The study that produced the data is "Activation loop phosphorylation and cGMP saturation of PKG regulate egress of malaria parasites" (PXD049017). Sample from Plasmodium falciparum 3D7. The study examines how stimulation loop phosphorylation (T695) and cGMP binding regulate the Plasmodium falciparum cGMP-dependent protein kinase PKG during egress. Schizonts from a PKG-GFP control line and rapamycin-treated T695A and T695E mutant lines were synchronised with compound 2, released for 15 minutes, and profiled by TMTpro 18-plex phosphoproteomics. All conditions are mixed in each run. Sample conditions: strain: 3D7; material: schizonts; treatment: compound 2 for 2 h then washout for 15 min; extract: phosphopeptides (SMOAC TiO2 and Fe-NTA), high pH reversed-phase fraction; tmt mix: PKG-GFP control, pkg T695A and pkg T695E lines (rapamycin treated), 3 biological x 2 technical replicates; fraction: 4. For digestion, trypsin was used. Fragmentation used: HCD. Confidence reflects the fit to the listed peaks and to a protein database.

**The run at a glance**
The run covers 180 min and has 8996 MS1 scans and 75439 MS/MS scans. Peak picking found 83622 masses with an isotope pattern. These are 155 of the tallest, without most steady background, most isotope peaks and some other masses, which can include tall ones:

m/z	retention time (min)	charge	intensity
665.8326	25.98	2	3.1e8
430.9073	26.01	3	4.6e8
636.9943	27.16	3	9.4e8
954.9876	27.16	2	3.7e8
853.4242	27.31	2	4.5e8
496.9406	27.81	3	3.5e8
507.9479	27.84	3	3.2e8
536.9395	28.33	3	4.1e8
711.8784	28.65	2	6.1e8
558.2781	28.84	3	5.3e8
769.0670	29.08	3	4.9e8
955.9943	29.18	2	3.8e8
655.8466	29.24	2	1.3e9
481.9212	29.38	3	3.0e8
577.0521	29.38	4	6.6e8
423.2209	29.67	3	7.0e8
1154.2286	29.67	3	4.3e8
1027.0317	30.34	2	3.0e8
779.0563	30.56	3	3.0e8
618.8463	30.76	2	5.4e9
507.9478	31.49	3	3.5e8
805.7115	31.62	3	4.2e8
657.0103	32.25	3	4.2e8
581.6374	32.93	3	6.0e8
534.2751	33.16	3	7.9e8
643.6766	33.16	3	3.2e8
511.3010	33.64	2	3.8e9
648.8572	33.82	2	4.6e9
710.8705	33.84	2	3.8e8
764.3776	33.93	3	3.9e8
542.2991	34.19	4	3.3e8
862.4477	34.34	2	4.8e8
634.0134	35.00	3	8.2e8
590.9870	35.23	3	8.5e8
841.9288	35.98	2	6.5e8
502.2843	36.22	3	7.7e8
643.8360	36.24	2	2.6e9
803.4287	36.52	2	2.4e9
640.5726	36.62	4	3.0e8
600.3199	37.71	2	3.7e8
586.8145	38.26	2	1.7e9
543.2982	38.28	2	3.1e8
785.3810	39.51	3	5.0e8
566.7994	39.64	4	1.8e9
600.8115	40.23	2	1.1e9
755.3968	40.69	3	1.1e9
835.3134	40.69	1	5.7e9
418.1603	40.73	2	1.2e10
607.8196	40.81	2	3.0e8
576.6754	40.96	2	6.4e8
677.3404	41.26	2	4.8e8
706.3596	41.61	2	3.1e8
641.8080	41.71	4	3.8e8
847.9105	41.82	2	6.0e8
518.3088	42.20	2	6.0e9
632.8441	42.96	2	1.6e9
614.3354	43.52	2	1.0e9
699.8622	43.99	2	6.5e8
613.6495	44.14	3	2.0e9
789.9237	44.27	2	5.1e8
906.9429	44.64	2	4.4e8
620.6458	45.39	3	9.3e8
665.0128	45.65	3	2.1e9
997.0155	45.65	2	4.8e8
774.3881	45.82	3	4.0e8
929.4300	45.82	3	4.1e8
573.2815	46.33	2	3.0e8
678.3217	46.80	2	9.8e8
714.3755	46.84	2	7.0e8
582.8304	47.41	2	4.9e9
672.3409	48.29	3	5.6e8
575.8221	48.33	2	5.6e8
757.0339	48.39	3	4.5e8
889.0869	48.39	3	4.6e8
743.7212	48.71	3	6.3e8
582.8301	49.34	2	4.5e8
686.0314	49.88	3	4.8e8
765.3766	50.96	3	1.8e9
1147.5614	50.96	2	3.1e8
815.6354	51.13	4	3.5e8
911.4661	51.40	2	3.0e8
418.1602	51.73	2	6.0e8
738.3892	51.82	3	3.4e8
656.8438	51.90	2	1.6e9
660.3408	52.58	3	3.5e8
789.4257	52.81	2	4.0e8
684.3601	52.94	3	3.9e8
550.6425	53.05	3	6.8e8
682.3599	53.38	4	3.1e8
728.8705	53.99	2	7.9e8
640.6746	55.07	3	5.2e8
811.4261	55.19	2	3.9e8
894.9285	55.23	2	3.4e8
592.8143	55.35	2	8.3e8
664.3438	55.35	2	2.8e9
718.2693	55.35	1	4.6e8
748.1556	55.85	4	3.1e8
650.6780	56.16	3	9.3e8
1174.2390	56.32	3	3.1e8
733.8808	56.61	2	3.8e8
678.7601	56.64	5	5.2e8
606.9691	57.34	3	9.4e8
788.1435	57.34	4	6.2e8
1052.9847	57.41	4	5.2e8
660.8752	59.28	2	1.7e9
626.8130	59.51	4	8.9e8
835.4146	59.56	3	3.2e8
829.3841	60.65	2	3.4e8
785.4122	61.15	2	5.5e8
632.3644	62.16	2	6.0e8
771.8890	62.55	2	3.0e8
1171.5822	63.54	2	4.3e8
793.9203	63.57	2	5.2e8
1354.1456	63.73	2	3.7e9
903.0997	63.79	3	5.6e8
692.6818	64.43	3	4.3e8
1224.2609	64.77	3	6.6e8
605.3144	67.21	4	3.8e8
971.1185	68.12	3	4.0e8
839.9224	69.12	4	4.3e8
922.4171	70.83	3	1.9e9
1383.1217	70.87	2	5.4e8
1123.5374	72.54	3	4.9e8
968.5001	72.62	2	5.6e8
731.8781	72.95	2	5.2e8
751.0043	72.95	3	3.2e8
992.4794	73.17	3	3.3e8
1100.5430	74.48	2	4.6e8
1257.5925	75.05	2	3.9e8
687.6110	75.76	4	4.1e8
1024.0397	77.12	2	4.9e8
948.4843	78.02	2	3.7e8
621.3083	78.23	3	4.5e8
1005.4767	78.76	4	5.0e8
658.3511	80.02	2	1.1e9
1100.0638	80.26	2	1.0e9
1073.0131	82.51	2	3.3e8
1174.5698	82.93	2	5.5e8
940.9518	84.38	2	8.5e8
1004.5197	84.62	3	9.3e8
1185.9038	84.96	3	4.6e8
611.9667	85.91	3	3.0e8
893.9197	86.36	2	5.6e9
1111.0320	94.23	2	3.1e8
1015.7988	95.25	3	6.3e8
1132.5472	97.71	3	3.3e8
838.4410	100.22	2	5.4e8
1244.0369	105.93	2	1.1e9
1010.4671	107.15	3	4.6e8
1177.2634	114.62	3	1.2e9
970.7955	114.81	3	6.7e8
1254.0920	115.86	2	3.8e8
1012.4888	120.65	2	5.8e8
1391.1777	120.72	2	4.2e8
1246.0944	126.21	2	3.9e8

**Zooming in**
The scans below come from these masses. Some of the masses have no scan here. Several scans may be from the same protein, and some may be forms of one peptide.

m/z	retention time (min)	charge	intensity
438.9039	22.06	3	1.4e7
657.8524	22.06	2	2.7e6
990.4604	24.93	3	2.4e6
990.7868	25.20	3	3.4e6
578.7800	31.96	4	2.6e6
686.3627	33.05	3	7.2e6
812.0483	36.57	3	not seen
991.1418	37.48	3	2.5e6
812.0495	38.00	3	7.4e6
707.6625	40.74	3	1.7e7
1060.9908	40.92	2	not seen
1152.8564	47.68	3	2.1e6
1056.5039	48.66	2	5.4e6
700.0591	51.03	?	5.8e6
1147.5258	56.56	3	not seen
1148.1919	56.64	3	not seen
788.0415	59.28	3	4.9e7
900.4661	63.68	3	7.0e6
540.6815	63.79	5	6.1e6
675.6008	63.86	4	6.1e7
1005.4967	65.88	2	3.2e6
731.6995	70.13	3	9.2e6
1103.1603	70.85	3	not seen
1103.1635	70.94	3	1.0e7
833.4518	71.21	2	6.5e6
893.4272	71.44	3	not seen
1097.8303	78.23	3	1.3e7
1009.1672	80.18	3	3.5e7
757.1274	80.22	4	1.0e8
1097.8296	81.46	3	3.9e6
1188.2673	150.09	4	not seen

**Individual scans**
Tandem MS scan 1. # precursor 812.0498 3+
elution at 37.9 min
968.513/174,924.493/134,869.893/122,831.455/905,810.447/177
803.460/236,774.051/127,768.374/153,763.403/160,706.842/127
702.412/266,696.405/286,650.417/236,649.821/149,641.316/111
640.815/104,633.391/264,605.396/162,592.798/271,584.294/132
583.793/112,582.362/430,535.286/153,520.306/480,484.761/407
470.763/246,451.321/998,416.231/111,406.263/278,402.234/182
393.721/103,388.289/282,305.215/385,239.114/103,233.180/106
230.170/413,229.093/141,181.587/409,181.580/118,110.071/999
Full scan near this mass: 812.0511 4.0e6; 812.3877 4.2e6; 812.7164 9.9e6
Proposed peptide: [+304.2071]-TNIS[+79.9663]EHTDNNNNNMK[+304.2071] [99%]
Peak identities:
ion	m/z
y1 +K[+304.2071]	451.321
y2 +M	582.362
y3 +N	696.405
y4 +N	810.447
y5 +N	924.493
b1 +[+304.2071]-T	406.263
b2 +N	520.306
b3 +I	633.391
b4-H3PO4	702.412
b5-H3PO4	831.455
b6-H3PO4	968.513
b6-H3PO4 2+	484.761
b7-H3PO4 2+	535.286
b8-H3PO4 2+	592.798
b9-H3PO4 2+	649.821
b10-H3PO4 2+	706.842
a3	605.396
internal NN	229.093
internal HT	239.114
imm(H)	110.071
cleaved tag	305.215

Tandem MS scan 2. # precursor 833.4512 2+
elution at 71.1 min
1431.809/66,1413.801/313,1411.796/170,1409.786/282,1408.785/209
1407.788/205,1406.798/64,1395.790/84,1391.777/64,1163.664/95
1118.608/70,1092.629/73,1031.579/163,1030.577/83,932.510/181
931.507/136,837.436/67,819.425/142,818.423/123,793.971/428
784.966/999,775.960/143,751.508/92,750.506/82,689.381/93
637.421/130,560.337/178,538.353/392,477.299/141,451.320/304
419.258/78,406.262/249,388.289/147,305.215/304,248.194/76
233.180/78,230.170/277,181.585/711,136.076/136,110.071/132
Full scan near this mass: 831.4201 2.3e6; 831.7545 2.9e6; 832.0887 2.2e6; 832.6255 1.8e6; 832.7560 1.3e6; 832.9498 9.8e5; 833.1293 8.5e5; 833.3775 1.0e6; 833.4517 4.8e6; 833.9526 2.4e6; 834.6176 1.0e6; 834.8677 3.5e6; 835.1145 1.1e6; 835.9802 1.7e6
Proposed peptide: [+304.2071]-TAT[+79.9663]EELVSK[+304.2071] [99%]
Peak identities:
ion	m/z
y1 +K[+304.2071]	451.320
y2 +S	538.353
y3 +V	637.421
y4 +L	750.506
b1 +[+304.2071]-T	406.262
b2 +A	477.299
b3-H3PO4	560.337
b4-H3PO4	689.381
b5-H3PO4	818.423
b6-H3PO4	931.507
b7-H3PO4	1030.577
cleaved tag	305.215

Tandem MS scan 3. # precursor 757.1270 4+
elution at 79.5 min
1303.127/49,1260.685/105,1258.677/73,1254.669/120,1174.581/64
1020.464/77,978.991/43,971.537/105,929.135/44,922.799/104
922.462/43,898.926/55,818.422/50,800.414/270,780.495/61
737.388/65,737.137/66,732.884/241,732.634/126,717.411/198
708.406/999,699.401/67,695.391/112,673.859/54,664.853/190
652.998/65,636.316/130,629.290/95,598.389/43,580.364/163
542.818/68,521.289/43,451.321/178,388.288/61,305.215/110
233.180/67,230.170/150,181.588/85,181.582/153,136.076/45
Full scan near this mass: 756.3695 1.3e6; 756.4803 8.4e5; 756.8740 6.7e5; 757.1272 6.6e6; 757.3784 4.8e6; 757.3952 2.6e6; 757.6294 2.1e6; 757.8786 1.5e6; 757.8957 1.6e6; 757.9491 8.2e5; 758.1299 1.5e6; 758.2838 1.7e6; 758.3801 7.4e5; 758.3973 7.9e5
Proposed peptide: [+304.2071]-K[+304.2071]YS[+79.9663]DEDIRDEDYIDEK[+304.2071] [90%]
Peak identities:
ion	m/z
y1 +K[+304.2071]	451.321
y2 +E	580.364
y3 +D	695.391
y5 +YI	971.537
y10 2+	800.414
b4-H3PO4 2+	542.818
b6-H3PO4 2+	664.853
b11-H3PO4 2+	978.991
b14-H3PO4 2+	1174.581
prec-H3PO4 4+	732.634
imm(Y)	136.076
cleaved tag	305.215
prec-H3PO4 4+ isotope	732.884

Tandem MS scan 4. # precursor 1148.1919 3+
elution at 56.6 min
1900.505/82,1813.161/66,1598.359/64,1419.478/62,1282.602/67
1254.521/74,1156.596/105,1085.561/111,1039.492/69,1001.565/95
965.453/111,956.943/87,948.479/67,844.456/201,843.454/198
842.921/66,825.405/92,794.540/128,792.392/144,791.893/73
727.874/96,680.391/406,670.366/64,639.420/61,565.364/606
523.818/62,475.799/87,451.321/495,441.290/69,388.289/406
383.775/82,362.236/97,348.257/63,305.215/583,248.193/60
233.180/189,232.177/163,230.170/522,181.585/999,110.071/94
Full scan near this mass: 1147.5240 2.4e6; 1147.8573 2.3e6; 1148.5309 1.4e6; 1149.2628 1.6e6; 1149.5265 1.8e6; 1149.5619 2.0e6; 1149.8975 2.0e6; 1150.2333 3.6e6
Proposed peptide: [+304.2071]-GK[+304.2071]SS[+79.9663]NC[+57.0215]NDETMDEQANQYDNK[+304.2071] selected as M+2 [80%]; else [+304.2071]-GK[+304.2071]S[+79.9663]SNC[+57.0215]NDETMDEQANQYDNK[+304.2071] selected as M+2 [10%]
Same sequence; the site is what is uncertain.
Peak identities under the best match:
ion	m/z
y1 +K[+304.2071]	451.321
y2 +N	565.364
y3 +D	680.391
y4 +Y	843.454
y6 +NQ	1085.561
y7 +A	1156.596
b1 +[+304.2071]-G	362.236
b2 +K[+304.2071]	794.540
b3 2+ +S	441.290
b4-H3PO4 2+	475.799
b9-H3PO4 2+	791.893
b12-H3PO4 2+	965.453
cleaved tag	305.215
b9-H3PO4 2+ isotope	792.392
y4 isotope	844.456

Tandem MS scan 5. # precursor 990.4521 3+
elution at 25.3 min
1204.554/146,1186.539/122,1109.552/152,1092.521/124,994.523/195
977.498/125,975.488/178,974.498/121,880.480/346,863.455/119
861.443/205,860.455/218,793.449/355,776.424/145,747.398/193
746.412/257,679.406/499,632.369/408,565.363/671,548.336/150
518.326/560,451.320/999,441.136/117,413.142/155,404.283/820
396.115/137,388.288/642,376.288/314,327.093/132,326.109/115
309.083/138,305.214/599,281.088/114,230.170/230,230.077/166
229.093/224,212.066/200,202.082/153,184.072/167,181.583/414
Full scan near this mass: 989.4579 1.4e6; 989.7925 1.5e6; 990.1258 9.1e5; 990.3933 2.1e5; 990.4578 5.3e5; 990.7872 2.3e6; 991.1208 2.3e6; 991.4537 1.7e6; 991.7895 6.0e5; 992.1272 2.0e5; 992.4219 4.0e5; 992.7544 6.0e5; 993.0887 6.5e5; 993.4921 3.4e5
Proposed peptide: [+304.2071]-VNNNNNNDNSNNNNDNSNNNK[+304.2071] [90%]
Peak identities:
ion	m/z
y1 +K[+304.2071]	451.320
y2 +N	565.363
y3 +N	679.406
y4 +N	793.449
y5 +S	880.480
y6 +N	994.523
y7 +D	1109.552
b1 +[+304.2071]-V	404.283
b2 +N	518.326
b3 +N	632.369
b4 +N	746.412
b5 +N	860.455
b6 +N	974.498
y2-NH3	548.336
y4-NH3	776.424
y5-NH3	863.455
y6-NH3	977.498
y7-NH3	1092.521
b8-NH3	1186.539
a1	376.288
internal NS-H2O	184.072
internal NS	202.082
internal NN	229.093
internal ND	230.077
cleaved tag	305.214

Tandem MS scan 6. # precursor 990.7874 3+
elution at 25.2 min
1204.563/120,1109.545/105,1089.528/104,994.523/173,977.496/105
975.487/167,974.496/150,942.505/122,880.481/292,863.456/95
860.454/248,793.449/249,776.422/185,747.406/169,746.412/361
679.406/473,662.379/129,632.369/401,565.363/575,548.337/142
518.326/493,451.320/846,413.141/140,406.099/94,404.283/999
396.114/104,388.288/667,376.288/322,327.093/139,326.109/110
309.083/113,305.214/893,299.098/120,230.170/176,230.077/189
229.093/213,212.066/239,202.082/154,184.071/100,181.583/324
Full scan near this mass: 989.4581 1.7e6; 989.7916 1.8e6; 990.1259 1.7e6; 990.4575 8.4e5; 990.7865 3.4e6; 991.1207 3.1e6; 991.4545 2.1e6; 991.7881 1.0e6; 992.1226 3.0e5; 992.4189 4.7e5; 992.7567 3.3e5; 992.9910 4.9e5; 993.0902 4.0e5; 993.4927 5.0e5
Compared with scan 5, the neutral mass is about 1.01 Da heavier. Shared peaks include that scan's b6, y1, y2, y3, y4, y5, y6 and y7.
Proposed peptide: [+304.2071]-VNNNNNN[+0.9840]DNSNNNNDNSNNNK[+304.2071] [60%]; else [+304.2071]-VNNNNN[+0.9840]NDNSNNNNDNSNNNK[+304.2071] [35%]
Same sequence; the site is what is uncertain.
Peak identities under the best match:
ion	m/z
y1 +K[+304.2071]	451.320
y2 +N	565.363
y3 +N	679.406
y4 +N	793.449
y5 +S	880.481
y6 +N	994.523
y7 +D	1109.545
b1 +[+304.2071]-V	404.283
b2 +N	518.326
b3 +N	632.369
b4 +N	746.412
b5 +N	860.454
b6 +N	974.496
b7 +N[+0.9840]	1089.528
b8 +D	1204.563
y2-NH3	548.337
y3-NH3	662.379
y4-NH3	776.422
y5-NH3	863.456
y6-NH3	977.496
a1	376.288
internal NS-H2O	184.071
internal NS	202.082
internal NN	229.093
internal NN[+0.9840]	230.077
cleaved tag	305.214

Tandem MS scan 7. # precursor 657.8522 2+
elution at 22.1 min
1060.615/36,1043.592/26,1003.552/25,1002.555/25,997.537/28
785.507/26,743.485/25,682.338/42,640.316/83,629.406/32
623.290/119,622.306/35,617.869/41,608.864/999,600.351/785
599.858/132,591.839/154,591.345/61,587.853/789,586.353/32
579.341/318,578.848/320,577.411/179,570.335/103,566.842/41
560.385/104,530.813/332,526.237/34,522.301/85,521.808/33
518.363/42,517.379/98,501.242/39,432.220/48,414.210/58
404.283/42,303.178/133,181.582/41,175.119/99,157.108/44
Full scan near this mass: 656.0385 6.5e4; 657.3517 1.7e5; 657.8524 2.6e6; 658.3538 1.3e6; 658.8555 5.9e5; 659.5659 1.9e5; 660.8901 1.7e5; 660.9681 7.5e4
Proposed peptide: [+304.2071]-VRS[+79.9663]REQR [99%]
Peak identities:
ion	m/z
y1 +R	175.119
y2 +Q	303.178
y3 +E	432.220
b1 +[+304.2071]-V	404.283
b2 +R	560.385
y1-H2O	157.108
y3-H2O	414.210
b3-H3PO4	629.406
b4-H3PO4	785.507
b6-H3PO4 2+	521.808
prec-H3PO4 2+	608.864

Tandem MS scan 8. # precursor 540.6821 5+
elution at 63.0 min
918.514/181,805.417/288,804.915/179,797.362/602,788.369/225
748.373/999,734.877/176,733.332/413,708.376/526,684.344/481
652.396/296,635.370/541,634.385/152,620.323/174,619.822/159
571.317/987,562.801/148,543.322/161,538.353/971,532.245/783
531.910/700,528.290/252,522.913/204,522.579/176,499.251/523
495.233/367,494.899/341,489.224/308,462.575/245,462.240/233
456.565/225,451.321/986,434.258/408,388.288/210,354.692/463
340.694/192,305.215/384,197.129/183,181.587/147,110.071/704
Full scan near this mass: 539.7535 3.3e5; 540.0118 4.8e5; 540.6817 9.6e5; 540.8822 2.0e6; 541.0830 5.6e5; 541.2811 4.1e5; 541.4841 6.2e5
Proposed peptide: [+304.2071]-EHHPIHS[+79.9663]NEQIVELNSK[+304.2071] [99%]
Peak identities:
ion	m/z
y1 +K[+304.2071]	451.321
y2 +S	538.353
y3 +N	652.396
b1 +[+304.2071]-E	434.258
b2 +H	571.317
b3 +H	708.376
b3 2+	354.692
b5 +PI	918.514
b6 2+ +H	528.290
b9 2+ +S[+79.9663]NE	733.332
b9 3+	489.224
b10 2+ +Q	797.362
b10 3+	531.910
y3-H2O	634.385
y3-NH3	635.370
b7-H3PO4 2+	562.801
b8-H3PO4 2+	619.822
b9-H3PO4 2+	684.344
b10-H3PO4 2+	748.373
b11-H3PO4 2+	804.915
a2	543.322
imm(H)	110.071
cleaved tag	305.215
b10 3+ isotope	532.245
b8-H3PO4 2+ isotope	620.323
b11-H3PO4 2+ isotope	805.417

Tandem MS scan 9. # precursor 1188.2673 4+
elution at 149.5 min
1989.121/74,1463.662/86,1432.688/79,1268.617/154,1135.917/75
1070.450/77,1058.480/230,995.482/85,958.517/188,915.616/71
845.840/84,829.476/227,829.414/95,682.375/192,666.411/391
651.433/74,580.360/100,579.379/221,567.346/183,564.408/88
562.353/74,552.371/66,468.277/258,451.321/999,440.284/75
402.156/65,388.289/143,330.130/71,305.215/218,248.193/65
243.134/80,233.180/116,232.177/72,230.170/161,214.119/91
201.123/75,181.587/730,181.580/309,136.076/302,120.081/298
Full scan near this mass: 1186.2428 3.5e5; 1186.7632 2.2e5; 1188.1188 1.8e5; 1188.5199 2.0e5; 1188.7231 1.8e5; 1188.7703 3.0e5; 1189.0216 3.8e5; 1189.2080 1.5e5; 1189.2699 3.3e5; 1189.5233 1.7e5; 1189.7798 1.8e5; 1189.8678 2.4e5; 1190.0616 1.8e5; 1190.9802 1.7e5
Proposed peptide: no peptide assigned

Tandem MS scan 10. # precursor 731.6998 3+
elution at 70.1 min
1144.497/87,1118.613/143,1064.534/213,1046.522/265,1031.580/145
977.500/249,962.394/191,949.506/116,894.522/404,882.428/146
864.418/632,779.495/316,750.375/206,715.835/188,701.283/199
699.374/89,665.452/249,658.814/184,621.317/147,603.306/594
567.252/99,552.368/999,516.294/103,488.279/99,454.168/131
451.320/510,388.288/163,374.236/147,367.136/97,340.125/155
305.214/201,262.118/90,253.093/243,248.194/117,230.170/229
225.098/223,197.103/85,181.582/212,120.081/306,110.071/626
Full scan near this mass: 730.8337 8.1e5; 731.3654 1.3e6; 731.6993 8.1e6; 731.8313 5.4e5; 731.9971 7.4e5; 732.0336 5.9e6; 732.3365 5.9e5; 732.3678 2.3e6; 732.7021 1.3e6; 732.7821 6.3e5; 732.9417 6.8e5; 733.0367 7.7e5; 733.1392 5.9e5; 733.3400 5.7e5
Proposed peptide: [+304.2071]-S[+79.9663]NDFNISHDNITK[+304.2071] [99%]
Peak identities:
ion	m/z
y1 +K[+304.2071]	451.320
y2 +T	552.368
y3 +I	665.452
y4 +N	779.495
y5 +D	894.522
y6 +H	1031.580
y6 2+	516.294
y7 +S	1118.613
b3 +[+304.2071]-S[+79.9663]ND	701.283
b5 +FN	962.394
b2-H3PO4	488.279
b3-H3PO4	603.306
b4-H3PO4	750.375
b5-H3PO4	864.418
b6-H3PO4	977.500
b7-H3PO4	1064.534
b7-H2O	1144.497
b9-H3PO4 2+	658.814
b10-H3PO4 2+	715.835
internal SH-CO	197.103
internal SH	225.098
internal HD	253.093
internal FN	262.118
internal SHD	340.125
internal HDN	367.136
internal SHDN	454.168
imm(H)	110.071
imm(F)	120.081
cleaved tag	305.214

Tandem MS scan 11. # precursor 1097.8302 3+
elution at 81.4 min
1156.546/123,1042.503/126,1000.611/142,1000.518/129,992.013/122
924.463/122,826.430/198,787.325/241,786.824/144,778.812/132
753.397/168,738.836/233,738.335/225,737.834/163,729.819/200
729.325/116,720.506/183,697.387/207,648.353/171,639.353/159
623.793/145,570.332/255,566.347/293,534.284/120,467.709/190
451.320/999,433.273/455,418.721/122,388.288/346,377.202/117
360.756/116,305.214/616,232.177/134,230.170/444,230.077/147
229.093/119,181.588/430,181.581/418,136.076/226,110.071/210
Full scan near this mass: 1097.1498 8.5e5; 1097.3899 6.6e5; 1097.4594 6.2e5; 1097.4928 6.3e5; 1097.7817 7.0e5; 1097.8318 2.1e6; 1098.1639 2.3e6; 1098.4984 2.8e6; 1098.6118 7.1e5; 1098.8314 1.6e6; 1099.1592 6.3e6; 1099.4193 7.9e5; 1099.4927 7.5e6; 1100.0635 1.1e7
Proposed peptide: [+304.2071]-QHS[+79.9663]NTYNDNNIYSSLNSEEMDK[+304.2071] [98%]
Peak identities:
ion	m/z
y1 +K[+304.2071]	451.320
y2 +D	566.347
y3 +M	697.387
y4 +E	826.430
y6 +SE	1042.503
y7 +N	1156.546
b1 +[+304.2071]-Q	433.273
b2 +H	570.332
b10 2+	786.824
b3-H3PO4	639.353
b4-H3PO4	753.397
b4-H3PO4 2+	377.202
b5-H2O 2+	467.709
b8-H3PO4 2+	623.793
b10-H3PO4 2+	737.834
internal NN	229.093
internal ND	230.077
imm(H)	110.071
imm(Y)	136.076
cleaved tag	305.214
b10-H3PO4 2+ isotope	738.335
b10-H3PO4 2+ 2nd isotope	738.836
b10 2+ isotope	787.325

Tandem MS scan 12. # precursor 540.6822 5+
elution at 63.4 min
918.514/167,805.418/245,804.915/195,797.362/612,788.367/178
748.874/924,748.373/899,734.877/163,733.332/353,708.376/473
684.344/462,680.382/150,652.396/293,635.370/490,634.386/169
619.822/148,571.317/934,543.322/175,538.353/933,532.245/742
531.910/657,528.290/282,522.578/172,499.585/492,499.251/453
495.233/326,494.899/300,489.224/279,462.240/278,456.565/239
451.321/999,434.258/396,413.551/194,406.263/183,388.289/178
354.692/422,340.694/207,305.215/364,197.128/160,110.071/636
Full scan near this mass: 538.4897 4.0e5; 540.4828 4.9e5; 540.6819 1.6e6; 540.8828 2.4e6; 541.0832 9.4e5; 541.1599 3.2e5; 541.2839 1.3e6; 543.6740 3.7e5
Same precursor as scan 8 and at about the same time. Shared peaks include scan 8's b6 2+, b9 2+, b9 3+, b10 2+, b10 3+, y1, y2 and y3.
Proposed peptide: [+304.2071]-EHHPIHS[+79.9663]NEQIVELNSK[+304.2071] [99%]
Peak identities:
ion	m/z
y1 +K[+304.2071]	451.321
y2 +S	538.353
y3 +N	652.396
b1 +[+304.2071]-E	434.258
b2 +H	571.317
b3 +H	708.376
b3 2+	354.692
b5 +PI	918.514
b6 2+ +H	528.290
b9 2+ +S[+79.9663]NE	733.332
b9 3+	489.224
b10 2+ +Q	797.362
b10 3+	531.910
y3-H2O	634.386
y3-NH3	635.370
b8-H3PO4 2+	619.822
b9-H3PO4 2+	684.344
b10-H3PO4 2+	748.373
b11-H3PO4 2+	804.915
a1	406.263
a2	543.322
a3	680.382
imm(H)	110.071
cleaved tag	305.215
b10 3+ isotope	532.245
b10-H3PO4 2+ isotope	748.874
b11-H3PO4 2+ isotope	805.418

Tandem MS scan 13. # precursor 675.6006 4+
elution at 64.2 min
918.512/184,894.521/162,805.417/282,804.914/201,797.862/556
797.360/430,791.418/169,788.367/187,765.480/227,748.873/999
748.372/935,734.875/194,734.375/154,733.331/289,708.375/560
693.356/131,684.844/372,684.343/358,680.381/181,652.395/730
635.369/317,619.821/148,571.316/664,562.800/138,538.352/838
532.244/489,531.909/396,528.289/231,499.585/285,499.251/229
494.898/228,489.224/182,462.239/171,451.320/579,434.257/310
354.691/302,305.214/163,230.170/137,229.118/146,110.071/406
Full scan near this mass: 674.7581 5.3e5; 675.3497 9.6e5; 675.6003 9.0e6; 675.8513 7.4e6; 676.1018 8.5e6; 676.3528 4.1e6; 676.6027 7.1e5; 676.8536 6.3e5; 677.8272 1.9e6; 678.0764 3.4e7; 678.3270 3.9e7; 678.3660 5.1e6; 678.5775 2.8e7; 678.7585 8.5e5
The same neutral mass as scan 8, at another charge. The peaks in common include scan 8's b6 2+, b9 2+, b9 3+, b10 2+, b10 3+, y1, y2 and y3.
Proposed peptide: [+304.2071]-EHHPIHS[+79.9663]NEQIVELNSK[+304.2071] [99%]
Peak identities:
ion	m/z
y1 +K[+304.2071]	451.320
y2 +S	538.352
y3 +N	652.395
y4 +L	765.480
y5 +E	894.521
b1 +[+304.2071]-E	434.257
b2 +H	571.316
b3 +H	708.375
b3 2+	354.691
b5 +PI	918.512
b6 2+ +H	528.289
b9 2+ +S[+79.9663]NE	733.331
b9 3+	489.224
b10 2+ +Q	797.360
b10 3+	531.909
y3-NH3	635.369
b7-H3PO4 2+	562.800
b8-H3PO4 2+	619.821
b9-H3PO4 2+	684.343
b10-H3PO4 2+	748.372
b11-H3PO4 2+	804.914
a3	680.381
internal VE	229.118
imm(H)	110.071
cleaved tag	305.214
b10 3+ isotope	532.244
b9-H3PO4 2+ isotope	684.844
b10-H3PO4 2+ isotope	748.873
b10 2+ isotope	797.862
b11-H3PO4 2+ isotope	805.417

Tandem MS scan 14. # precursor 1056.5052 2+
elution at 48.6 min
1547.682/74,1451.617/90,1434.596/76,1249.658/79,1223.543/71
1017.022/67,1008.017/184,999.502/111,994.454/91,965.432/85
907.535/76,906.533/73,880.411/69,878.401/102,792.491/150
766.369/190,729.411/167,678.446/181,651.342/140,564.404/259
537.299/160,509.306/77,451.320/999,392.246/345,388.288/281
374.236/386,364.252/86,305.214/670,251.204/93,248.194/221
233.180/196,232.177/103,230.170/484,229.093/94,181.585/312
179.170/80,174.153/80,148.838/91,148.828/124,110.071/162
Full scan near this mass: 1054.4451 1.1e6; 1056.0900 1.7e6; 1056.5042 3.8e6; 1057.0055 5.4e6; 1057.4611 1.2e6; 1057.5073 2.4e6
Proposed peptide: [+304.2071]-S[+79.9663]YNDNNNNNNLK[+304.2071] [99%]
Peak identities:
ion	m/z
y1 +K[+304.2071]	451.320
y2 +L	564.404
y3 +N	678.446
y4 +N	792.491
y5 +N	906.533
b2-H3PO4	537.299
b3-H3PO4	651.342
b4-H3PO4	766.369
b5-H3PO4	880.411
b6-H3PO4	994.454
cleaved tag	305.214
y5 isotope	907.535

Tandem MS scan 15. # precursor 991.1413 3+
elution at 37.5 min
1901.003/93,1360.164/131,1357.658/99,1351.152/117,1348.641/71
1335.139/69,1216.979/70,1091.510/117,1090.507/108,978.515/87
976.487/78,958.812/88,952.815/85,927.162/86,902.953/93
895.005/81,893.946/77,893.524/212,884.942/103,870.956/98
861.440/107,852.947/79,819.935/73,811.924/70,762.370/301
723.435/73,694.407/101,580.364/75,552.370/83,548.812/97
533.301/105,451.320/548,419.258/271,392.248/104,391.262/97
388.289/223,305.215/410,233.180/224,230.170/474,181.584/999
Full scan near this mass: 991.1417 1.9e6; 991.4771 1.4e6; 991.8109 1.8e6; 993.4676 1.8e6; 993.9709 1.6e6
Proposed peptide: [+304.2071]-NNNDVNDEK[+304.2071]DENS[+79.9663]TNEK[+304.2071] [65%]; else [+304.2071]-NNNDVNDEK[+304.2071]DENST[+79.9663]NEK[+304.2071] [35%]
Same sequence; the site is what is uncertain.
Peak identities under the best match:
ion	m/z
y1 +K[+304.2071]	451.320
y2 +E	580.364
y3 +N	694.407
b1 +[+304.2071]-N	419.258
b2 +N	533.301
b4 +ND	762.370
b5 +V	861.440
b7 +ND	1090.507
y6-H3PO4	978.515
a1	391.262
cleaved tag	305.215
b7 isotope	1091.510

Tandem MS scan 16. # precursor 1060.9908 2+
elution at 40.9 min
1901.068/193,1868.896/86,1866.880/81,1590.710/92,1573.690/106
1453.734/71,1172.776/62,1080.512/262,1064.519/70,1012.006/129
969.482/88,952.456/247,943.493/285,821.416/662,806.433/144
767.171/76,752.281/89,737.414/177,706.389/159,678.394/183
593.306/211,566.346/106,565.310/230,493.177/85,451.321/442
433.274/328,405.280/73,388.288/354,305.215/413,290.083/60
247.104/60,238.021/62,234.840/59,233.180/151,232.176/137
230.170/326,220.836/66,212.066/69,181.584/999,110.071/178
Proposed peptide: [+304.2071]-QC[+57.0215]IDMQHS[+79.9663]GNDK[+304.2071] [99%]
Peak identities:
ion	m/z
y1 +K[+304.2071]	451.321
y2 +D	566.346
y4 +GN	737.414
b1 +[+304.2071]-Q	433.274
b2 +C[+57.0215]	593.306
b3 +I	706.389
b4 +D	821.416
b5 +M	952.456
b6 +Q	1080.512
y5-H3PO4	806.433
y6-H3PO4	943.493
a1	405.280
a2	565.310
a3	678.394
prec-H3PO4 2+	1012.006
imm(H)	110.071
cleaved tag	305.215

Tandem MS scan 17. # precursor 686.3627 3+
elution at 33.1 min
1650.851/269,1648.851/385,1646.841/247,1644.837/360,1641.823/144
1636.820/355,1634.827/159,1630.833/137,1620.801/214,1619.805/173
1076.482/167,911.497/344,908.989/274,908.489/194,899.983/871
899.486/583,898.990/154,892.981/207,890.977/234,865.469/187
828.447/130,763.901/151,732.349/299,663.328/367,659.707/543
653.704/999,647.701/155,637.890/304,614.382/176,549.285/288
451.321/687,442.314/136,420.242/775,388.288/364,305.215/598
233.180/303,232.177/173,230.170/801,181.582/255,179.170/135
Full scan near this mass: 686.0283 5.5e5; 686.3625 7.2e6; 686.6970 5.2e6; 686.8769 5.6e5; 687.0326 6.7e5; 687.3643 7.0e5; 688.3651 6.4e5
Proposed peptide: [+304.2071]-DENS[+79.9663]TNEK[+304.2071]K[+304.2071] [95%]
Peak identities:
ion	m/z
y1 +K[+304.2071]	451.321
y2 2+ +K[+304.2071]	442.314
y5 2+ +TNE	614.382
b1 +[+304.2071]-D	420.242
b2 +E	549.285
b3 +N	663.328
y8-NH3	1620.801
b4-H3PO4	732.349
b7-H3PO4	1076.482
prec-H3PO4 3+	653.704
cleaved tag	305.215

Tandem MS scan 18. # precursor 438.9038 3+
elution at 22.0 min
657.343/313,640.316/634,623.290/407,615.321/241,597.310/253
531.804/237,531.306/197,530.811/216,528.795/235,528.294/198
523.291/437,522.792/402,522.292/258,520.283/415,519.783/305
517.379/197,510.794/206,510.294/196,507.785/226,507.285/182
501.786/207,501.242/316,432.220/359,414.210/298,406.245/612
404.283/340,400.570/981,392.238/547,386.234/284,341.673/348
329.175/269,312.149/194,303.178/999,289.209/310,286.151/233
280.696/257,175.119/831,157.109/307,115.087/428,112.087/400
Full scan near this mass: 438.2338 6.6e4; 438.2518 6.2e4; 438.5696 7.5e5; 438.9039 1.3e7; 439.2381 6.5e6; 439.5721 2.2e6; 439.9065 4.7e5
Same neutral mass as scan 7, in a different charge state and at about the same time. The peaks in common include that scan's b1, y1, y2 and y3.
Proposed peptide: [+304.2071]-VRS[+79.9663]REQR [99%]
Peak identities:
ion	m/z
y1 +R	175.119
y2 +Q	303.178
y3 +E	432.220
b1 +[+304.2071]-V	404.283
b2 2+ +R	280.696
y1-H2O	157.109
y2-NH3	286.151
y3-H2O	414.210
y5-H3PO4	657.343
y5-H3PO4 2+	329.175
prec-H3PO4 3+	406.245
imm(R-NH3)	112.087

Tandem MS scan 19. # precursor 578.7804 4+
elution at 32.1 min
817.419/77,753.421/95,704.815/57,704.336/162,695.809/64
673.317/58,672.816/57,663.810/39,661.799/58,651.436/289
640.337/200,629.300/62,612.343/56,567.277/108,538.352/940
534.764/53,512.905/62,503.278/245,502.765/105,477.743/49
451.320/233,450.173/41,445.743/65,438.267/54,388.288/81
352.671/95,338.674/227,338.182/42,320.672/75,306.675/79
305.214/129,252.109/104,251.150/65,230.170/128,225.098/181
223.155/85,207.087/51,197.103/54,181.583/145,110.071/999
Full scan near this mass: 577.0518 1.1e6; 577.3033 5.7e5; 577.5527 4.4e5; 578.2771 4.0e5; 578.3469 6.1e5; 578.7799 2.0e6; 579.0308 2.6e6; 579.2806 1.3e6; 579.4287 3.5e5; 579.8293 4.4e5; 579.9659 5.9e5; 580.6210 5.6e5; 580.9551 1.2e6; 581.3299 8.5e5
Proposed peptide: [+304.2071]-M[+15.9949]DHIHNSS[+79.9663]DSHISK[+304.2071] [45%]; else [+304.2071]-M[+15.9949]DHIHNS[+79.9663]SDSHISK[+304.2071] [40%]; else [+304.2071]-M[+15.9949]DHIHNSSDS[+79.9663]HISK[+304.2071] [10%]
Same sequence; the site is what is uncertain.
Peak identities under the best match:
ion	m/z
y1 +K[+304.2071]	451.320
y2 +S	538.352
y3 +I	651.436
y5 2+ +SH	438.267
b2 +[+304.2071]-M[+15.9949]D	567.277
b3 +H	704.336
b3 2+	352.671
b4 +I	817.419
b5 2+ +H	477.743
b6 2+ +N	534.764
b2-CH4SO	503.278
b3-CH4SO	640.337
b4-CH4SO	753.421
internal SH-CO	197.103
internal SH-H2O	207.087
internal HI-CO	223.155
internal SH	225.098
internal HI	251.150
internal HN	252.109
internal SHI	338.182
imm(H)	110.071
cleaved tag	305.214

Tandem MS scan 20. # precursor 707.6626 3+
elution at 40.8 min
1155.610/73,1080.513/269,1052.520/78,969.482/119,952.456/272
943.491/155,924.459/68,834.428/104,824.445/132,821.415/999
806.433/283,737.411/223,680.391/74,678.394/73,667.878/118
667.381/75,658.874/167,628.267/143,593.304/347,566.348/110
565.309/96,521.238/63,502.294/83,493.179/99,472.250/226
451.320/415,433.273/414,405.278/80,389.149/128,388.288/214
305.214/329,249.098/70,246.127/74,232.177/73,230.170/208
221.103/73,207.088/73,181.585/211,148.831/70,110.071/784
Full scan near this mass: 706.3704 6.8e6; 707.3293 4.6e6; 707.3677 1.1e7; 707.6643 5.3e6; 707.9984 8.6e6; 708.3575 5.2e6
Same neutral mass as scan 16, at another charge and at about the same time. The peaks in common include that scan's b1, b2, b4, b5, b6, y1, y2 and y4.
Proposed peptide: [+304.2071]-QC[+57.0215]IDMQHS[+79.9663]GNDK[+304.2071] [99%]
Peak identities:
ion	m/z
y1 +K[+304.2071]	451.320
y2 +D	566.348
y3 +N	680.391
y4 +G	737.411
y6 2+ +HS[+79.9663]	521.238
b1 +[+304.2071]-Q	433.273
b2 +C[+57.0215]	593.304
b4 +ID	821.415
b5 +M	952.456
b6 +Q	1080.513
y5-H3PO4	806.433
y6-H3PO4	943.491
y6-H3PO4 2+	472.250
a1	405.278
a2	565.309
a3	678.394
a5	924.459
a6	1052.520
internal C[+57.0215]ID	389.149
imm(H)	110.071
cleaved tag	305.214

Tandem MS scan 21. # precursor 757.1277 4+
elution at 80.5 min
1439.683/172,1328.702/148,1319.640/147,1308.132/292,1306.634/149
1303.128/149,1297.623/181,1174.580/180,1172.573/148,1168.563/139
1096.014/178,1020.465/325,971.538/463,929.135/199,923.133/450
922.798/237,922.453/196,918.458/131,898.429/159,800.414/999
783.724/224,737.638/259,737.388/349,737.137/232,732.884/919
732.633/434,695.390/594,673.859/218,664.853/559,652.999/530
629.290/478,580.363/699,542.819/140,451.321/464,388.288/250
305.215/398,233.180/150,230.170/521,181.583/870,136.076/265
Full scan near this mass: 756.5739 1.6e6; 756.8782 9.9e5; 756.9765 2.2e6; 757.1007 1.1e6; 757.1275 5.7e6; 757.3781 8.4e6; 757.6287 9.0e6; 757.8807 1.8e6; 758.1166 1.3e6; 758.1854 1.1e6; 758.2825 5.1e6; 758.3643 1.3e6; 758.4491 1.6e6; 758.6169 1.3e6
The same precursor as scan 3. Shared peaks include scan 3's y1, y2, y3, y5 and y10 2+.
Proposed peptide: [+304.2071]-K[+304.2071]YS[+79.9663]DEDIRDEDYIDEK[+304.2071] [90%]
Peak identities:
ion	m/z
y1 +K[+304.2071]	451.321
y2 +E	580.363
y3 +D	695.390
y5 +YI	971.538
y10 2+	800.414
y12 2+ +ED	922.453
y15-H3PO4 2+	1096.014
b4-H3PO4 2+	542.819
b6-H3PO4	1328.702
b6-H3PO4 2+	664.853
b14-H3PO4 2+	1174.580
prec-H3PO4 4+	732.633
imm(Y)	136.076
cleaved tag	305.215
prec-H3PO4 4+ isotope	732.884

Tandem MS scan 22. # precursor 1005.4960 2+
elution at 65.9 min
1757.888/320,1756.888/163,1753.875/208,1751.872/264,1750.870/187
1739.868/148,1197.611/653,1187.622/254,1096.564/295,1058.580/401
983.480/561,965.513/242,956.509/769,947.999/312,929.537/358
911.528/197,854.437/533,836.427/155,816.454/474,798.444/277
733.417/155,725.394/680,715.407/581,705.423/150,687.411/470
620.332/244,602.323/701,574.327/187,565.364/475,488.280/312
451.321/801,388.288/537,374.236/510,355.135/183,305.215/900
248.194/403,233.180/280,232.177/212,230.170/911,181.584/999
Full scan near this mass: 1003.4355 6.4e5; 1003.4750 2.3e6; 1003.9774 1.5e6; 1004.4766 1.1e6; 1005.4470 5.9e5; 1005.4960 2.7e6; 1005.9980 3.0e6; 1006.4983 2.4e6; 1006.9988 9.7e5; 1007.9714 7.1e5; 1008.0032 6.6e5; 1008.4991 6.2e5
Proposed peptide: [+304.2071]-S[+79.9663]NNITLEEC[+57.0215]NK[+304.2071] [99%]
Peak identities:
ion	m/z
y1 +K[+304.2071]	451.321
y2 +N	565.364
y3 +C[+57.0215]	725.394
y4 +E	854.437
y5 +E	983.480
y6 +L	1096.564
y7 +T	1197.611
y4-H2O	836.427
b2-H3PO4	488.280
b3-H3PO4	602.323
b4-H3PO4	715.407
b5-H3PO4	816.454
b6-H3PO4	929.537
b7-H3PO4	1058.580
b8-H3PO4	1187.622
prec-H3PO4 2+	956.509
cleaved tag	305.215

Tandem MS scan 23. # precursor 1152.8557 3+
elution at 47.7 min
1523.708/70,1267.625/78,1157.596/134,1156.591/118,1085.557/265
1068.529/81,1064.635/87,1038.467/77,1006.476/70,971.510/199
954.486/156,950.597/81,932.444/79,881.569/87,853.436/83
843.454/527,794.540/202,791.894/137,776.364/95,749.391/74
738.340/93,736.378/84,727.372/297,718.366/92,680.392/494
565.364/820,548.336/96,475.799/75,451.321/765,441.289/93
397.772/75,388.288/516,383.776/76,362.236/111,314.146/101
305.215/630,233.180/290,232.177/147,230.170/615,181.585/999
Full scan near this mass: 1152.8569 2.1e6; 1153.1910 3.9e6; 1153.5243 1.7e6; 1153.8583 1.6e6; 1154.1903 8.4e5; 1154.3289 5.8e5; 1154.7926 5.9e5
Proposed peptide: [+304.2071]-GK[+304.2071]SS[+79.9663]NC[+57.0215]NDETM[+15.9949]DEQANQYDNK[+304.2071] [95%]
Peak identities:
ion	m/z
y1 +K[+304.2071]	451.321
y2 +N	565.364
y3 +D	680.392
y4 +Y	843.454
y5 +Q	971.510
y6 +N	1085.557
y7 +A	1156.591
b1 +[+304.2071]-G	362.236
b2 +K[+304.2071]	794.540
b2 2+	397.772
b3 +S	881.569
b3 2+	441.289
b8 2+	776.364
y2-NH3	548.336
y5-NH3	954.486
y6-NH3	1068.529
y8-NH3	1267.625
b4-H3PO4	950.597
b4-H3PO4 2+	475.799
b5-H3PO4	1064.635
b8-H3PO4 2+	727.372
b9-H3PO4 2+	791.894
internal QAN	314.146
cleaved tag	305.215
y7 isotope	1157.596

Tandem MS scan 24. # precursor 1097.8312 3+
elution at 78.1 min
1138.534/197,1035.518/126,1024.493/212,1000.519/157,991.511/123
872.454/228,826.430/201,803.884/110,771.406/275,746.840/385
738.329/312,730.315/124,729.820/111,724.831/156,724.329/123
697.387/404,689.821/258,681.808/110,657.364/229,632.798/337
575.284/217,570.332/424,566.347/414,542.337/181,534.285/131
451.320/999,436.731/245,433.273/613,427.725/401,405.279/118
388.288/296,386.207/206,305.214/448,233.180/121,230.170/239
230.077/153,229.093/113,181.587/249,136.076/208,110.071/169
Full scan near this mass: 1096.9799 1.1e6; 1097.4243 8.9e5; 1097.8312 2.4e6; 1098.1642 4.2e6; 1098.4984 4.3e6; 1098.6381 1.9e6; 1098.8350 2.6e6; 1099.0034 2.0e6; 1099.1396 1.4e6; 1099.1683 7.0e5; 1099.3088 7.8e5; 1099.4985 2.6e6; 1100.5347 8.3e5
The same precursor as scan 11, but 3 min earlier. A modification may sit on another residue here, which would move the fragments between the two sites. Shared peaks include that scan's b1, b2, y1, y2, y3 and y4.
Proposed peptide: [+304.2071]-QHSNTYNDNNIYSSLNS[+79.9663]EEMDK[+304.2071] [95%]
Peak identities:
ion	m/z
y1 +K[+304.2071]	451.320
y2 +D	566.347
y3 +M	697.387
y4 +E	826.430
b1 +[+304.2071]-Q	433.273
b2 +H	570.332
b3 +S	657.364
b4 +N	771.406
b4 2+	386.207
b5 +T	872.454
b5 2+	436.731
b6 +Y	1035.518
b7 2+ +N	575.284
b8 2+ +D	632.798
b9 2+ +N	689.821
b10 2+ +N	746.840
y6-H3PO4	1024.493
y7-H3PO4	1138.534
b5-H2O 2+	427.725
b10-NH3 2+	738.329
a1	405.279
a2	542.337
internal NN	229.093
internal ND	230.077
imm(H)	110.071
imm(Y)	136.076
cleaved tag	305.214

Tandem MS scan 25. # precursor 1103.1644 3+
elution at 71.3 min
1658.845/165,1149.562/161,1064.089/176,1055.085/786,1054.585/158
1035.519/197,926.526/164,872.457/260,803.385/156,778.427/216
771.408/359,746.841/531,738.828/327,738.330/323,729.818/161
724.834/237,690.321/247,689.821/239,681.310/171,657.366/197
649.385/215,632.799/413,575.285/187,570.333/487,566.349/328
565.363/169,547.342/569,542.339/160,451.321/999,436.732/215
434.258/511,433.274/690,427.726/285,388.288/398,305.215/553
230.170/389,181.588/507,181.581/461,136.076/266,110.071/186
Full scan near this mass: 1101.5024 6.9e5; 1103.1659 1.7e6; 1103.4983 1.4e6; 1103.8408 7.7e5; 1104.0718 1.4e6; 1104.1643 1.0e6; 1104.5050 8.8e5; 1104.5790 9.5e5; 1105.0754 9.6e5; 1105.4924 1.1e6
Compared with scan 24, this peptide measures about 16.00 Da heavier. Shared peaks include scan 24's b5 2+, b6, b7 2+, b8 2+, b9 2+, b10 2+, y1 and y2.
Proposed peptide: [+304.2071]-QHSNTYNDNNIYSSLNS[+79.9663]EEM[+15.9949]DK[+304.2071] [55%]; else [+304.2071]-QHSNTYNDNNIYSS[+79.9663]LNSEEM[+15.9949]DK[+304.2071] [15%]; else [+304.2071]-QHSNTYNDNNIYS[+79.9663]SLNSEEM[+15.9949]DK[+304.2071] [15%]; else [+304.2071]-QHSNTYNDNNIY[+79.9663]SSLNSEEM[+15.9949]DK[+304.2071] [5%]
Same sequence; the site is what is uncertain.
Peak identities under the best match:
ion	m/z
y1 +K[+304.2071]	451.321
y2 +D	566.349
b1 +[+304.2071]-Q	433.274
b2 +H	570.333
b3 +S	657.366
b4 +N	771.408
b5 +T	872.457
b5 2+	436.732
b6 +Y	1035.519
b7 +N	1149.562
b7 2+	575.285
b8 2+ +D	632.799
b9 2+ +N	689.821
b10 2+ +N	746.841
b11 2+ +I	803.385
y3-CH4SO	649.385
y4-CH4SO	778.427
b5-H2O 2+	427.726
b9-NH3 2+	681.310
b10-NH3 2+	738.330
a2	542.339
imm(H)	110.071
imm(Y)	136.076
cleaved tag	305.215
b9 2+ isotope	690.321
b10-NH3 2+ isotope	738.828

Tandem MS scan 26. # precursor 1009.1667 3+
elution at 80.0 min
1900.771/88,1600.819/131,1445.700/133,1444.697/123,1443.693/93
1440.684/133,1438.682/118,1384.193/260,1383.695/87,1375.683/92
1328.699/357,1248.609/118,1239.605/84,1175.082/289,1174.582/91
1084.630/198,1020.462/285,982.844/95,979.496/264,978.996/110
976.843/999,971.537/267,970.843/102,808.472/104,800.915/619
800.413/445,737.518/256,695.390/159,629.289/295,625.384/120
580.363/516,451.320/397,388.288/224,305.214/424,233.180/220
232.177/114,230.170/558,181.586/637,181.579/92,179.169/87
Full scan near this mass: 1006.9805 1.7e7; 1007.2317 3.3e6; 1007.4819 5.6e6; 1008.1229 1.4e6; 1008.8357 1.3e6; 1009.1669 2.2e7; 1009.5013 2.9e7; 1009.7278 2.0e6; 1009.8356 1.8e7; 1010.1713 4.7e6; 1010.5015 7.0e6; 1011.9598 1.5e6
Same neutral mass as scan 3, at another charge. The peaks in common include scan 3's y1, y2, y3, y5 and y10 2+.
Proposed peptide: [+304.2071]-K[+304.2071]YS[+79.9663]DEDIRDEDYIDEK[+304.2071] [99%]
Peak identities:
ion	m/z
y1 +K[+304.2071]	451.320
y2 +E	580.363
y3 +D	695.390
y4 +I	808.472
y5 +Y	971.537
y10 2+	800.413
b1 +[+304.2071]-K[+304.2071]	737.518
b4-H3PO4	1084.630
b6-H3PO4	1328.699
b11-H3PO4 2+	978.996
b14-H3PO4 2+	1174.582
cleaved tag	305.214
y10 2+ isotope	800.915

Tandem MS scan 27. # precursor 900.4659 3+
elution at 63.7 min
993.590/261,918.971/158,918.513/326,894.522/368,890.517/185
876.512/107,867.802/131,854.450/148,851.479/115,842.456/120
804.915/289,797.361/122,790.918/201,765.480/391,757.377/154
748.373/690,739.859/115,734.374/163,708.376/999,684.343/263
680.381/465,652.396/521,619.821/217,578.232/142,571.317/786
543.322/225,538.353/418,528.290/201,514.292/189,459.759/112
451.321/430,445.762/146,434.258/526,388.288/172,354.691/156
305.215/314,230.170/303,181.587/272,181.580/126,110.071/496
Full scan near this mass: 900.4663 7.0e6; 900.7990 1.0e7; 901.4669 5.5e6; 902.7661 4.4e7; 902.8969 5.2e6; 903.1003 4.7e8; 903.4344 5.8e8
Same neutral mass as scan 12, at another charge and at about the same time. Shared peaks include that scan's b3, b3 2+, b5, b6 2+, b10 2+, y1, y2 and y3.
Proposed peptide: [+304.2071]-EHHPIHS[+79.9663]NEQIVELNSK[+304.2071] [99%]
Peak identities:
ion	m/z
y1 +K[+304.2071]	451.321
y2 +S	538.353
y3 +N	652.396
y4 +L	765.480
y5 +E	894.522
y6 +V	993.590
b1 +[+304.2071]-E	434.258
b2 +H	571.317
b3 +H	708.376
b3 2+	354.691
b5 +PI	918.513
b5 2+	459.759
b6 2+ +H	528.290
b10 2+	797.361
y5-H2O	876.512
y12-H3PO4 2+	842.456
b8-H3PO4 2+	619.821
b9-H3PO4 2+	684.343
b10-H3PO4 2+	748.373
b11-H3PO4 2+	804.915
b12-H3PO4 2+	854.450
b13-H3PO4 2+	918.971
a2	543.322
a3	680.381
a5	890.517
prec-H3PO4 3+	867.802
imm(H)	110.071
cleaved tag	305.215

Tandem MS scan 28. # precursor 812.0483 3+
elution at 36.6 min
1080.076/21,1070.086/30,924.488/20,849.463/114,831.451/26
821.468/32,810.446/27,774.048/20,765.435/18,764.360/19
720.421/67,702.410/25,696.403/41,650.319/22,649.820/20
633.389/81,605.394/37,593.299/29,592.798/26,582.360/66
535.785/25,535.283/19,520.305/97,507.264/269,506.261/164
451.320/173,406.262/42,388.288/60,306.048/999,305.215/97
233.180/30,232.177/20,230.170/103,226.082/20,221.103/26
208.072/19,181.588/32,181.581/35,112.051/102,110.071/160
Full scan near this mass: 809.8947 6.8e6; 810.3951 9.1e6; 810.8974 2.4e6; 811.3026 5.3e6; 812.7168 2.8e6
Same precursor as scan 1. A modification may sit on another residue here, which would move the fragments between the two sites. Recurring here: scan 1's b1, b2, b3, y1, y2, y3, y4 and y5.
Proposed peptide: [+304.2071]-TNISEHT[+79.9663]DNNNNNMK[+304.2071] [99%]
Peak identities:
ion	m/z
y1 +K[+304.2071]	451.320
y2 +M	582.360
y3 +N	696.403
y4 +N	810.446
y5 +N	924.488
b1 +[+304.2071]-T	406.262
b2 +N	520.305
b3 +I	633.389
b4 +S	720.421
b5 +E	849.463
b4-H2O	702.410
b5-H2O	831.451
b7-H3PO4 2+	535.283
b8-H3PO4 2+	592.798
b9-H3PO4 2+	649.820
a3	605.394
a5	821.468
imm(H)	110.071
cleaved tag	305.215
b8-H3PO4 2+ isotope	593.299
b9-H3PO4 2+ isotope	650.319

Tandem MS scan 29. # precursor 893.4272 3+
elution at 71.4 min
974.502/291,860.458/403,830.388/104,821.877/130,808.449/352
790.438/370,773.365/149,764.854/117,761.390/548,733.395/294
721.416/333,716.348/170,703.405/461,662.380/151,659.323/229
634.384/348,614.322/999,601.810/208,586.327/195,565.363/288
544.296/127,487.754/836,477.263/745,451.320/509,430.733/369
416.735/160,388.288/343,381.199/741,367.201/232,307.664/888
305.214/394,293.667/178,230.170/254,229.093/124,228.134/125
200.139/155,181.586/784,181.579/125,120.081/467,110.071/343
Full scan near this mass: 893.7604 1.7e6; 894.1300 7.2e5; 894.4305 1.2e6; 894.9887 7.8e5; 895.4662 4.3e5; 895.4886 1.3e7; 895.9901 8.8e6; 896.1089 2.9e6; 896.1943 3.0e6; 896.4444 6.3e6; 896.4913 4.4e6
Proposed peptide: [+304.2071]-GDHFVNIDDNNNISSS[+79.9663]NK[+304.2071] [85%]; else [+304.2071]-GDHFVNIDDNNNISS[+79.9663]SNK[+304.2071] [10%]
Same sequence; the site is what is uncertain.
Peak identities under the best match:
ion	m/z
y1 +K[+304.2071]	451.320
y2 +N	565.363
b2 +[+304.2071]-GD	477.263
b3 +H	614.322
b3 2+	307.664
b4 +F	761.390
b4 2+	381.199
b5 +V	860.458
b5 2+	430.733
b6 +N	974.502
b6 2+	487.754
b7 2+ +I	544.296
b8 2+ +D	601.810
b9 2+ +D	659.323
b10 2+ +N	716.348
b11 2+ +N	773.365
b12 2+ +N	830.388
y3-H3PO4	634.384
y4-H3PO4	721.416
y5-H3PO4	808.449
b11-NH3 2+	764.854
b12-NH3 2+	821.877
a3	586.327
a4	733.395
internal NI-CO	200.139
internal NI	228.134
internal NN	229.093
imm(H)	110.071
imm(F)	120.081
cleaved tag	305.214

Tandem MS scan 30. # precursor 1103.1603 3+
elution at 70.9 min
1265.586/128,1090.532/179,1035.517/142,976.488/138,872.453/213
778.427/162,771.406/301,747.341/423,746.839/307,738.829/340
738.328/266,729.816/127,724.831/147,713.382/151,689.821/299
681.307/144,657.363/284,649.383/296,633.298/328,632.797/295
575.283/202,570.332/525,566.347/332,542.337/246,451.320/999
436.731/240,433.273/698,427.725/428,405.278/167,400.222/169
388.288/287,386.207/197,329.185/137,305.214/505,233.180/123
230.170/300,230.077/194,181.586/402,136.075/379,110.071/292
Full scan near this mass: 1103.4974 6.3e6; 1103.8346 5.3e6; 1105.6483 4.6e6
Proposed peptide: [+304.2071]-QHSNTYNDNNIYSSLNS[+79.9663]EEM[+15.9949]DK[+304.2071] [45%]; else [+304.2071]-QHSNTYNDNNIYSS[+79.9663]LNSEEM[+15.9949]DK[+304.2071] [25%]; else [+304.2071]-QHSNTYNDNNIYS[+79.9663]SLNSEEM[+15.9949]DK[+304.2071] [20%]; else [+304.2071]-QHSNTYNDNNIY[+79.9663]SSLNSEEM[+15.9949]DK[+304.2071] [10%]
Same sequence; the site is what is uncertain.
Peak identities under the best match:
ion	m/z
y1 +K[+304.2071]	451.320
y2 +D	566.347
y3 +M[+15.9949]	713.382
b1 +[+304.2071]-Q	433.273
b2 +H	570.332
b3 +S	657.363
b3 2+	329.185
b4 +N	771.406
b4 2+	386.207
b5 +T	872.453
b5 2+	436.731
b6 +Y	1035.517
b7 2+ +N	575.283
b8 2+ +D	632.797
b9 2+ +N	689.821
b10 2+ +N	746.839
y3-CH4SO	649.383
y4-CH4SO	778.427
b5-H2O 2+	427.725
b9-NH3 2+	681.307
b10-NH3 2+	738.328
a1	405.278
a2	542.337
internal ND	230.077
imm(H)	110.071
imm(Y)	136.075
cleaved tag	305.214
b8 2+ isotope	633.298
b10-NH3 2+ isotope	738.829
b10 2+ isotope	747.341

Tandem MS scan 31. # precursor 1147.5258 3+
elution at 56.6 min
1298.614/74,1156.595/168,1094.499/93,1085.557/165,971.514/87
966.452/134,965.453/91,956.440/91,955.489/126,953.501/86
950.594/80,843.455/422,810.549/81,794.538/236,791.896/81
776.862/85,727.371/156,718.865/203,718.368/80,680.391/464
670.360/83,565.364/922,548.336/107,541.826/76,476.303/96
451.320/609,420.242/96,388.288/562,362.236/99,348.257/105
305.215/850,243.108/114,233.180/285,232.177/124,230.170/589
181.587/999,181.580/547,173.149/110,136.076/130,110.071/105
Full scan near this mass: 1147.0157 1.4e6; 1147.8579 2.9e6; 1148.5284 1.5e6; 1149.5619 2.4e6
Compared with scan 23, the neutral mass is about 15.99 Da lighter. Shared peaks include scan 23's b2, y1, y2, y3, y4, y5, y6 and y7.
Proposed peptide: [+304.2071]-GK[+304.2071]SS[+79.9663]NC[+57.0215]NDETMDEQANQYDNK[+304.2071] [60%]; else [+304.2071]-GK[+304.2071]S[+79.9663]SNC[+57.0215]NDETMDEQANQYDNK[+304.2071] [35%]
Same sequence; the site is what is uncertain.
Peak identities under the best match:
ion	m/z
y1 +K[+304.2071]	451.320
y2 +N	565.364
y3 +D	680.391
y4 +Y	843.455
y5 +Q	971.514
y6 +N	1085.557
y7 +A	1156.595
b1 +[+304.2071]-G	362.236
b2 +K[+304.2071]	794.538
y2-NH3	548.336
y5-H2O	953.501
b4-H3PO4	950.594
b8-H3PO4 2+	727.371
b9-H3PO4 2+	791.896
b12-H3PO4 2+	965.453
internal NQ	243.108
imm(Y)	136.076
cleaved tag	305.215

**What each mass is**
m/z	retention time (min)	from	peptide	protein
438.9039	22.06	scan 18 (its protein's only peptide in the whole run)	[+304.2071]-VRS[+79.9663]REQR	40S ribosomal protein S26 (O96258) (rests on one peptide)
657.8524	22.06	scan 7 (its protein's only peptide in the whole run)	[+304.2071]-VRS[+79.9663]REQR	40S ribosomal protein S26 (O96258) (rests on one peptide)
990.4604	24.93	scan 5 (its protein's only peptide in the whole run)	[+304.2071]-VNNNNNNDNSNNNNDNSNNNK[+304.2071]	3-hydroxyisobutyryl-CoA hydrolase (Q8I523) (rests on one peptide)
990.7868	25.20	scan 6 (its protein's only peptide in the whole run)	[+304.2071]-VNNNNNN[+0.9840]DNSNNNNDNSNNNK[+304.2071] (site uncertain)	3-hydroxyisobutyryl-CoA hydrolase (Q8I523) (rests on one peptide)
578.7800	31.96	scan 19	[+304.2071]-M[+15.9949]DHIHNSS[+79.9663]DSHISK[+304.2071] (site uncertain)	Uncharacterized protein (C0H5B3)
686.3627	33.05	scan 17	[+304.2071]-DENS[+79.9663]TNEK[+304.2071]K[+304.2071]	Uncharacterized protein (C0H5B3)
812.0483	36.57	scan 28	[+304.2071]-TNISEHT[+79.9663]DNNNNNMK[+304.2071]	Uncharacterized protein (C0H5B3)
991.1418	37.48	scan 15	[+304.2071]-NNNDVNDEK[+304.2071]DENS[+79.9663]TNEK[+304.2071] (site uncertain)	Uncharacterized protein (C0H5B3)
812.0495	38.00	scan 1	[+304.2071]-TNIS[+79.9663]EHTDNNNNNMK[+304.2071]	Uncharacterized protein (C0H5B3)
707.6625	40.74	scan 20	[+304.2071]-QC[+57.0215]IDMQHS[+79.9663]GNDK[+304.2071]	Uncharacterized protein (C0H5B3)
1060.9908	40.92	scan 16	[+304.2071]-QC[+57.0215]IDMQHS[+79.9663]GNDK[+304.2071]	Uncharacterized protein (C0H5B3)
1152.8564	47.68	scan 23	[+304.2071]-GK[+304.2071]SS[+79.9663]NC[+57.0215]NDETM[+15.9949]DEQANQYDNK[+304.2071]	Midasin (Q8ILB9)
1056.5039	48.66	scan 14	[+304.2071]-S[+79.9663]YNDNNNNNNLK[+304.2071]	Uncharacterized protein (C0H5B3)
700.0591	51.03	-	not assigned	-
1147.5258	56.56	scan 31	[+304.2071]-GK[+304.2071]SS[+79.9663]NC[+57.0215]NDETMDEQANQYDNK[+304.2071] (site uncertain)	Midasin (Q8ILB9)
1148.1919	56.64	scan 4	[+304.2071]-GK[+304.2071]SS[+79.9663]NC[+57.0215]NDETMDEQANQYDNK[+304.2071] selected as M+2 (site uncertain)	Midasin (Q8ILB9)
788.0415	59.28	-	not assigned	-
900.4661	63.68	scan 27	[+304.2071]-EHHPIHS[+79.9663]NEQIVELNSK[+304.2071]	Uncharacterized protein (C0H5B3)
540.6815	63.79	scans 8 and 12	[+304.2071]-EHHPIHS[+79.9663]NEQIVELNSK[+304.2071]	Uncharacterized protein (C0H5B3)
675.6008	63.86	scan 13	[+304.2071]-EHHPIHS[+79.9663]NEQIVELNSK[+304.2071]	Uncharacterized protein (C0H5B3)
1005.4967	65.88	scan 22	[+304.2071]-S[+79.9663]NNITLEEC[+57.0215]NK[+304.2071]	Uncharacterized protein (C0H5B3)
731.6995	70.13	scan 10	[+304.2071]-S[+79.9663]NDFNISHDNITK[+304.2071]	Midasin (Q8ILB9)
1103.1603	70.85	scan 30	[+304.2071]-QHSNTYNDNNIYSSLNS[+79.9663]EEM[+15.9949]DK[+304.2071] (site uncertain)	Uncharacterized protein (C0H5B3)
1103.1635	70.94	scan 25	[+304.2071]-QHSNTYNDNNIYSSLNS[+79.9663]EEM[+15.9949]DK[+304.2071] (site uncertain)	Uncharacterized protein (C0H5B3)
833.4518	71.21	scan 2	[+304.2071]-TAT[+79.9663]EELVSK[+304.2071]	Uncharacterized protein (C0H5B3)
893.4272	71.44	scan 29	[+304.2071]-GDHFVNIDDNNNISSS[+79.9663]NK[+304.2071] (site uncertain)	Midasin (Q8ILB9)
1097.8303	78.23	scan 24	[+304.2071]-QHSNTYNDNNIYSSLNS[+79.9663]EEMDK[+304.2071]	Uncharacterized protein (C0H5B3)
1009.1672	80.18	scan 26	[+304.2071]-K[+304.2071]YS[+79.9663]DEDIRDEDYIDEK[+304.2071]	Uncharacterized protein (C0H5B3)
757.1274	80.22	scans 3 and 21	[+304.2071]-K[+304.2071]YS[+79.9663]DEDIRDEDYIDEK[+304.2071]	Uncharacterized protein (C0H5B3)
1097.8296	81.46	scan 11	[+304.2071]-QHS[+79.9663]NTYNDNNIYSSLNSEEMDK[+304.2071]	Uncharacterized protein (C0H5B3)
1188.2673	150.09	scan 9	not assigned	-

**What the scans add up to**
- Scans 1, 2, 3, 8, 11, 12, 13, 14, 15, 16, 17, 19, 20, 21, 22, 24, 25, 26, 27, 28 and 30: 11 peptides of Uncharacterized protein (PF3D7_1313800, C0H5B3). These scans cover residues 316-331, 334-345, 386-394, 777-790, 844-858, 1481-1491, 1866-1882, 2388-2409, 2676-2687 and 2914-2931 of its 3411 residues.
- Scans 4, 10, 23, 29 and 31: 3 peptides of Midasin (PF3D7_1434500, Q8ILB9). These scans cover residues 1897-1914, 7014-7026 and 7436-7456 of its 8105 residues.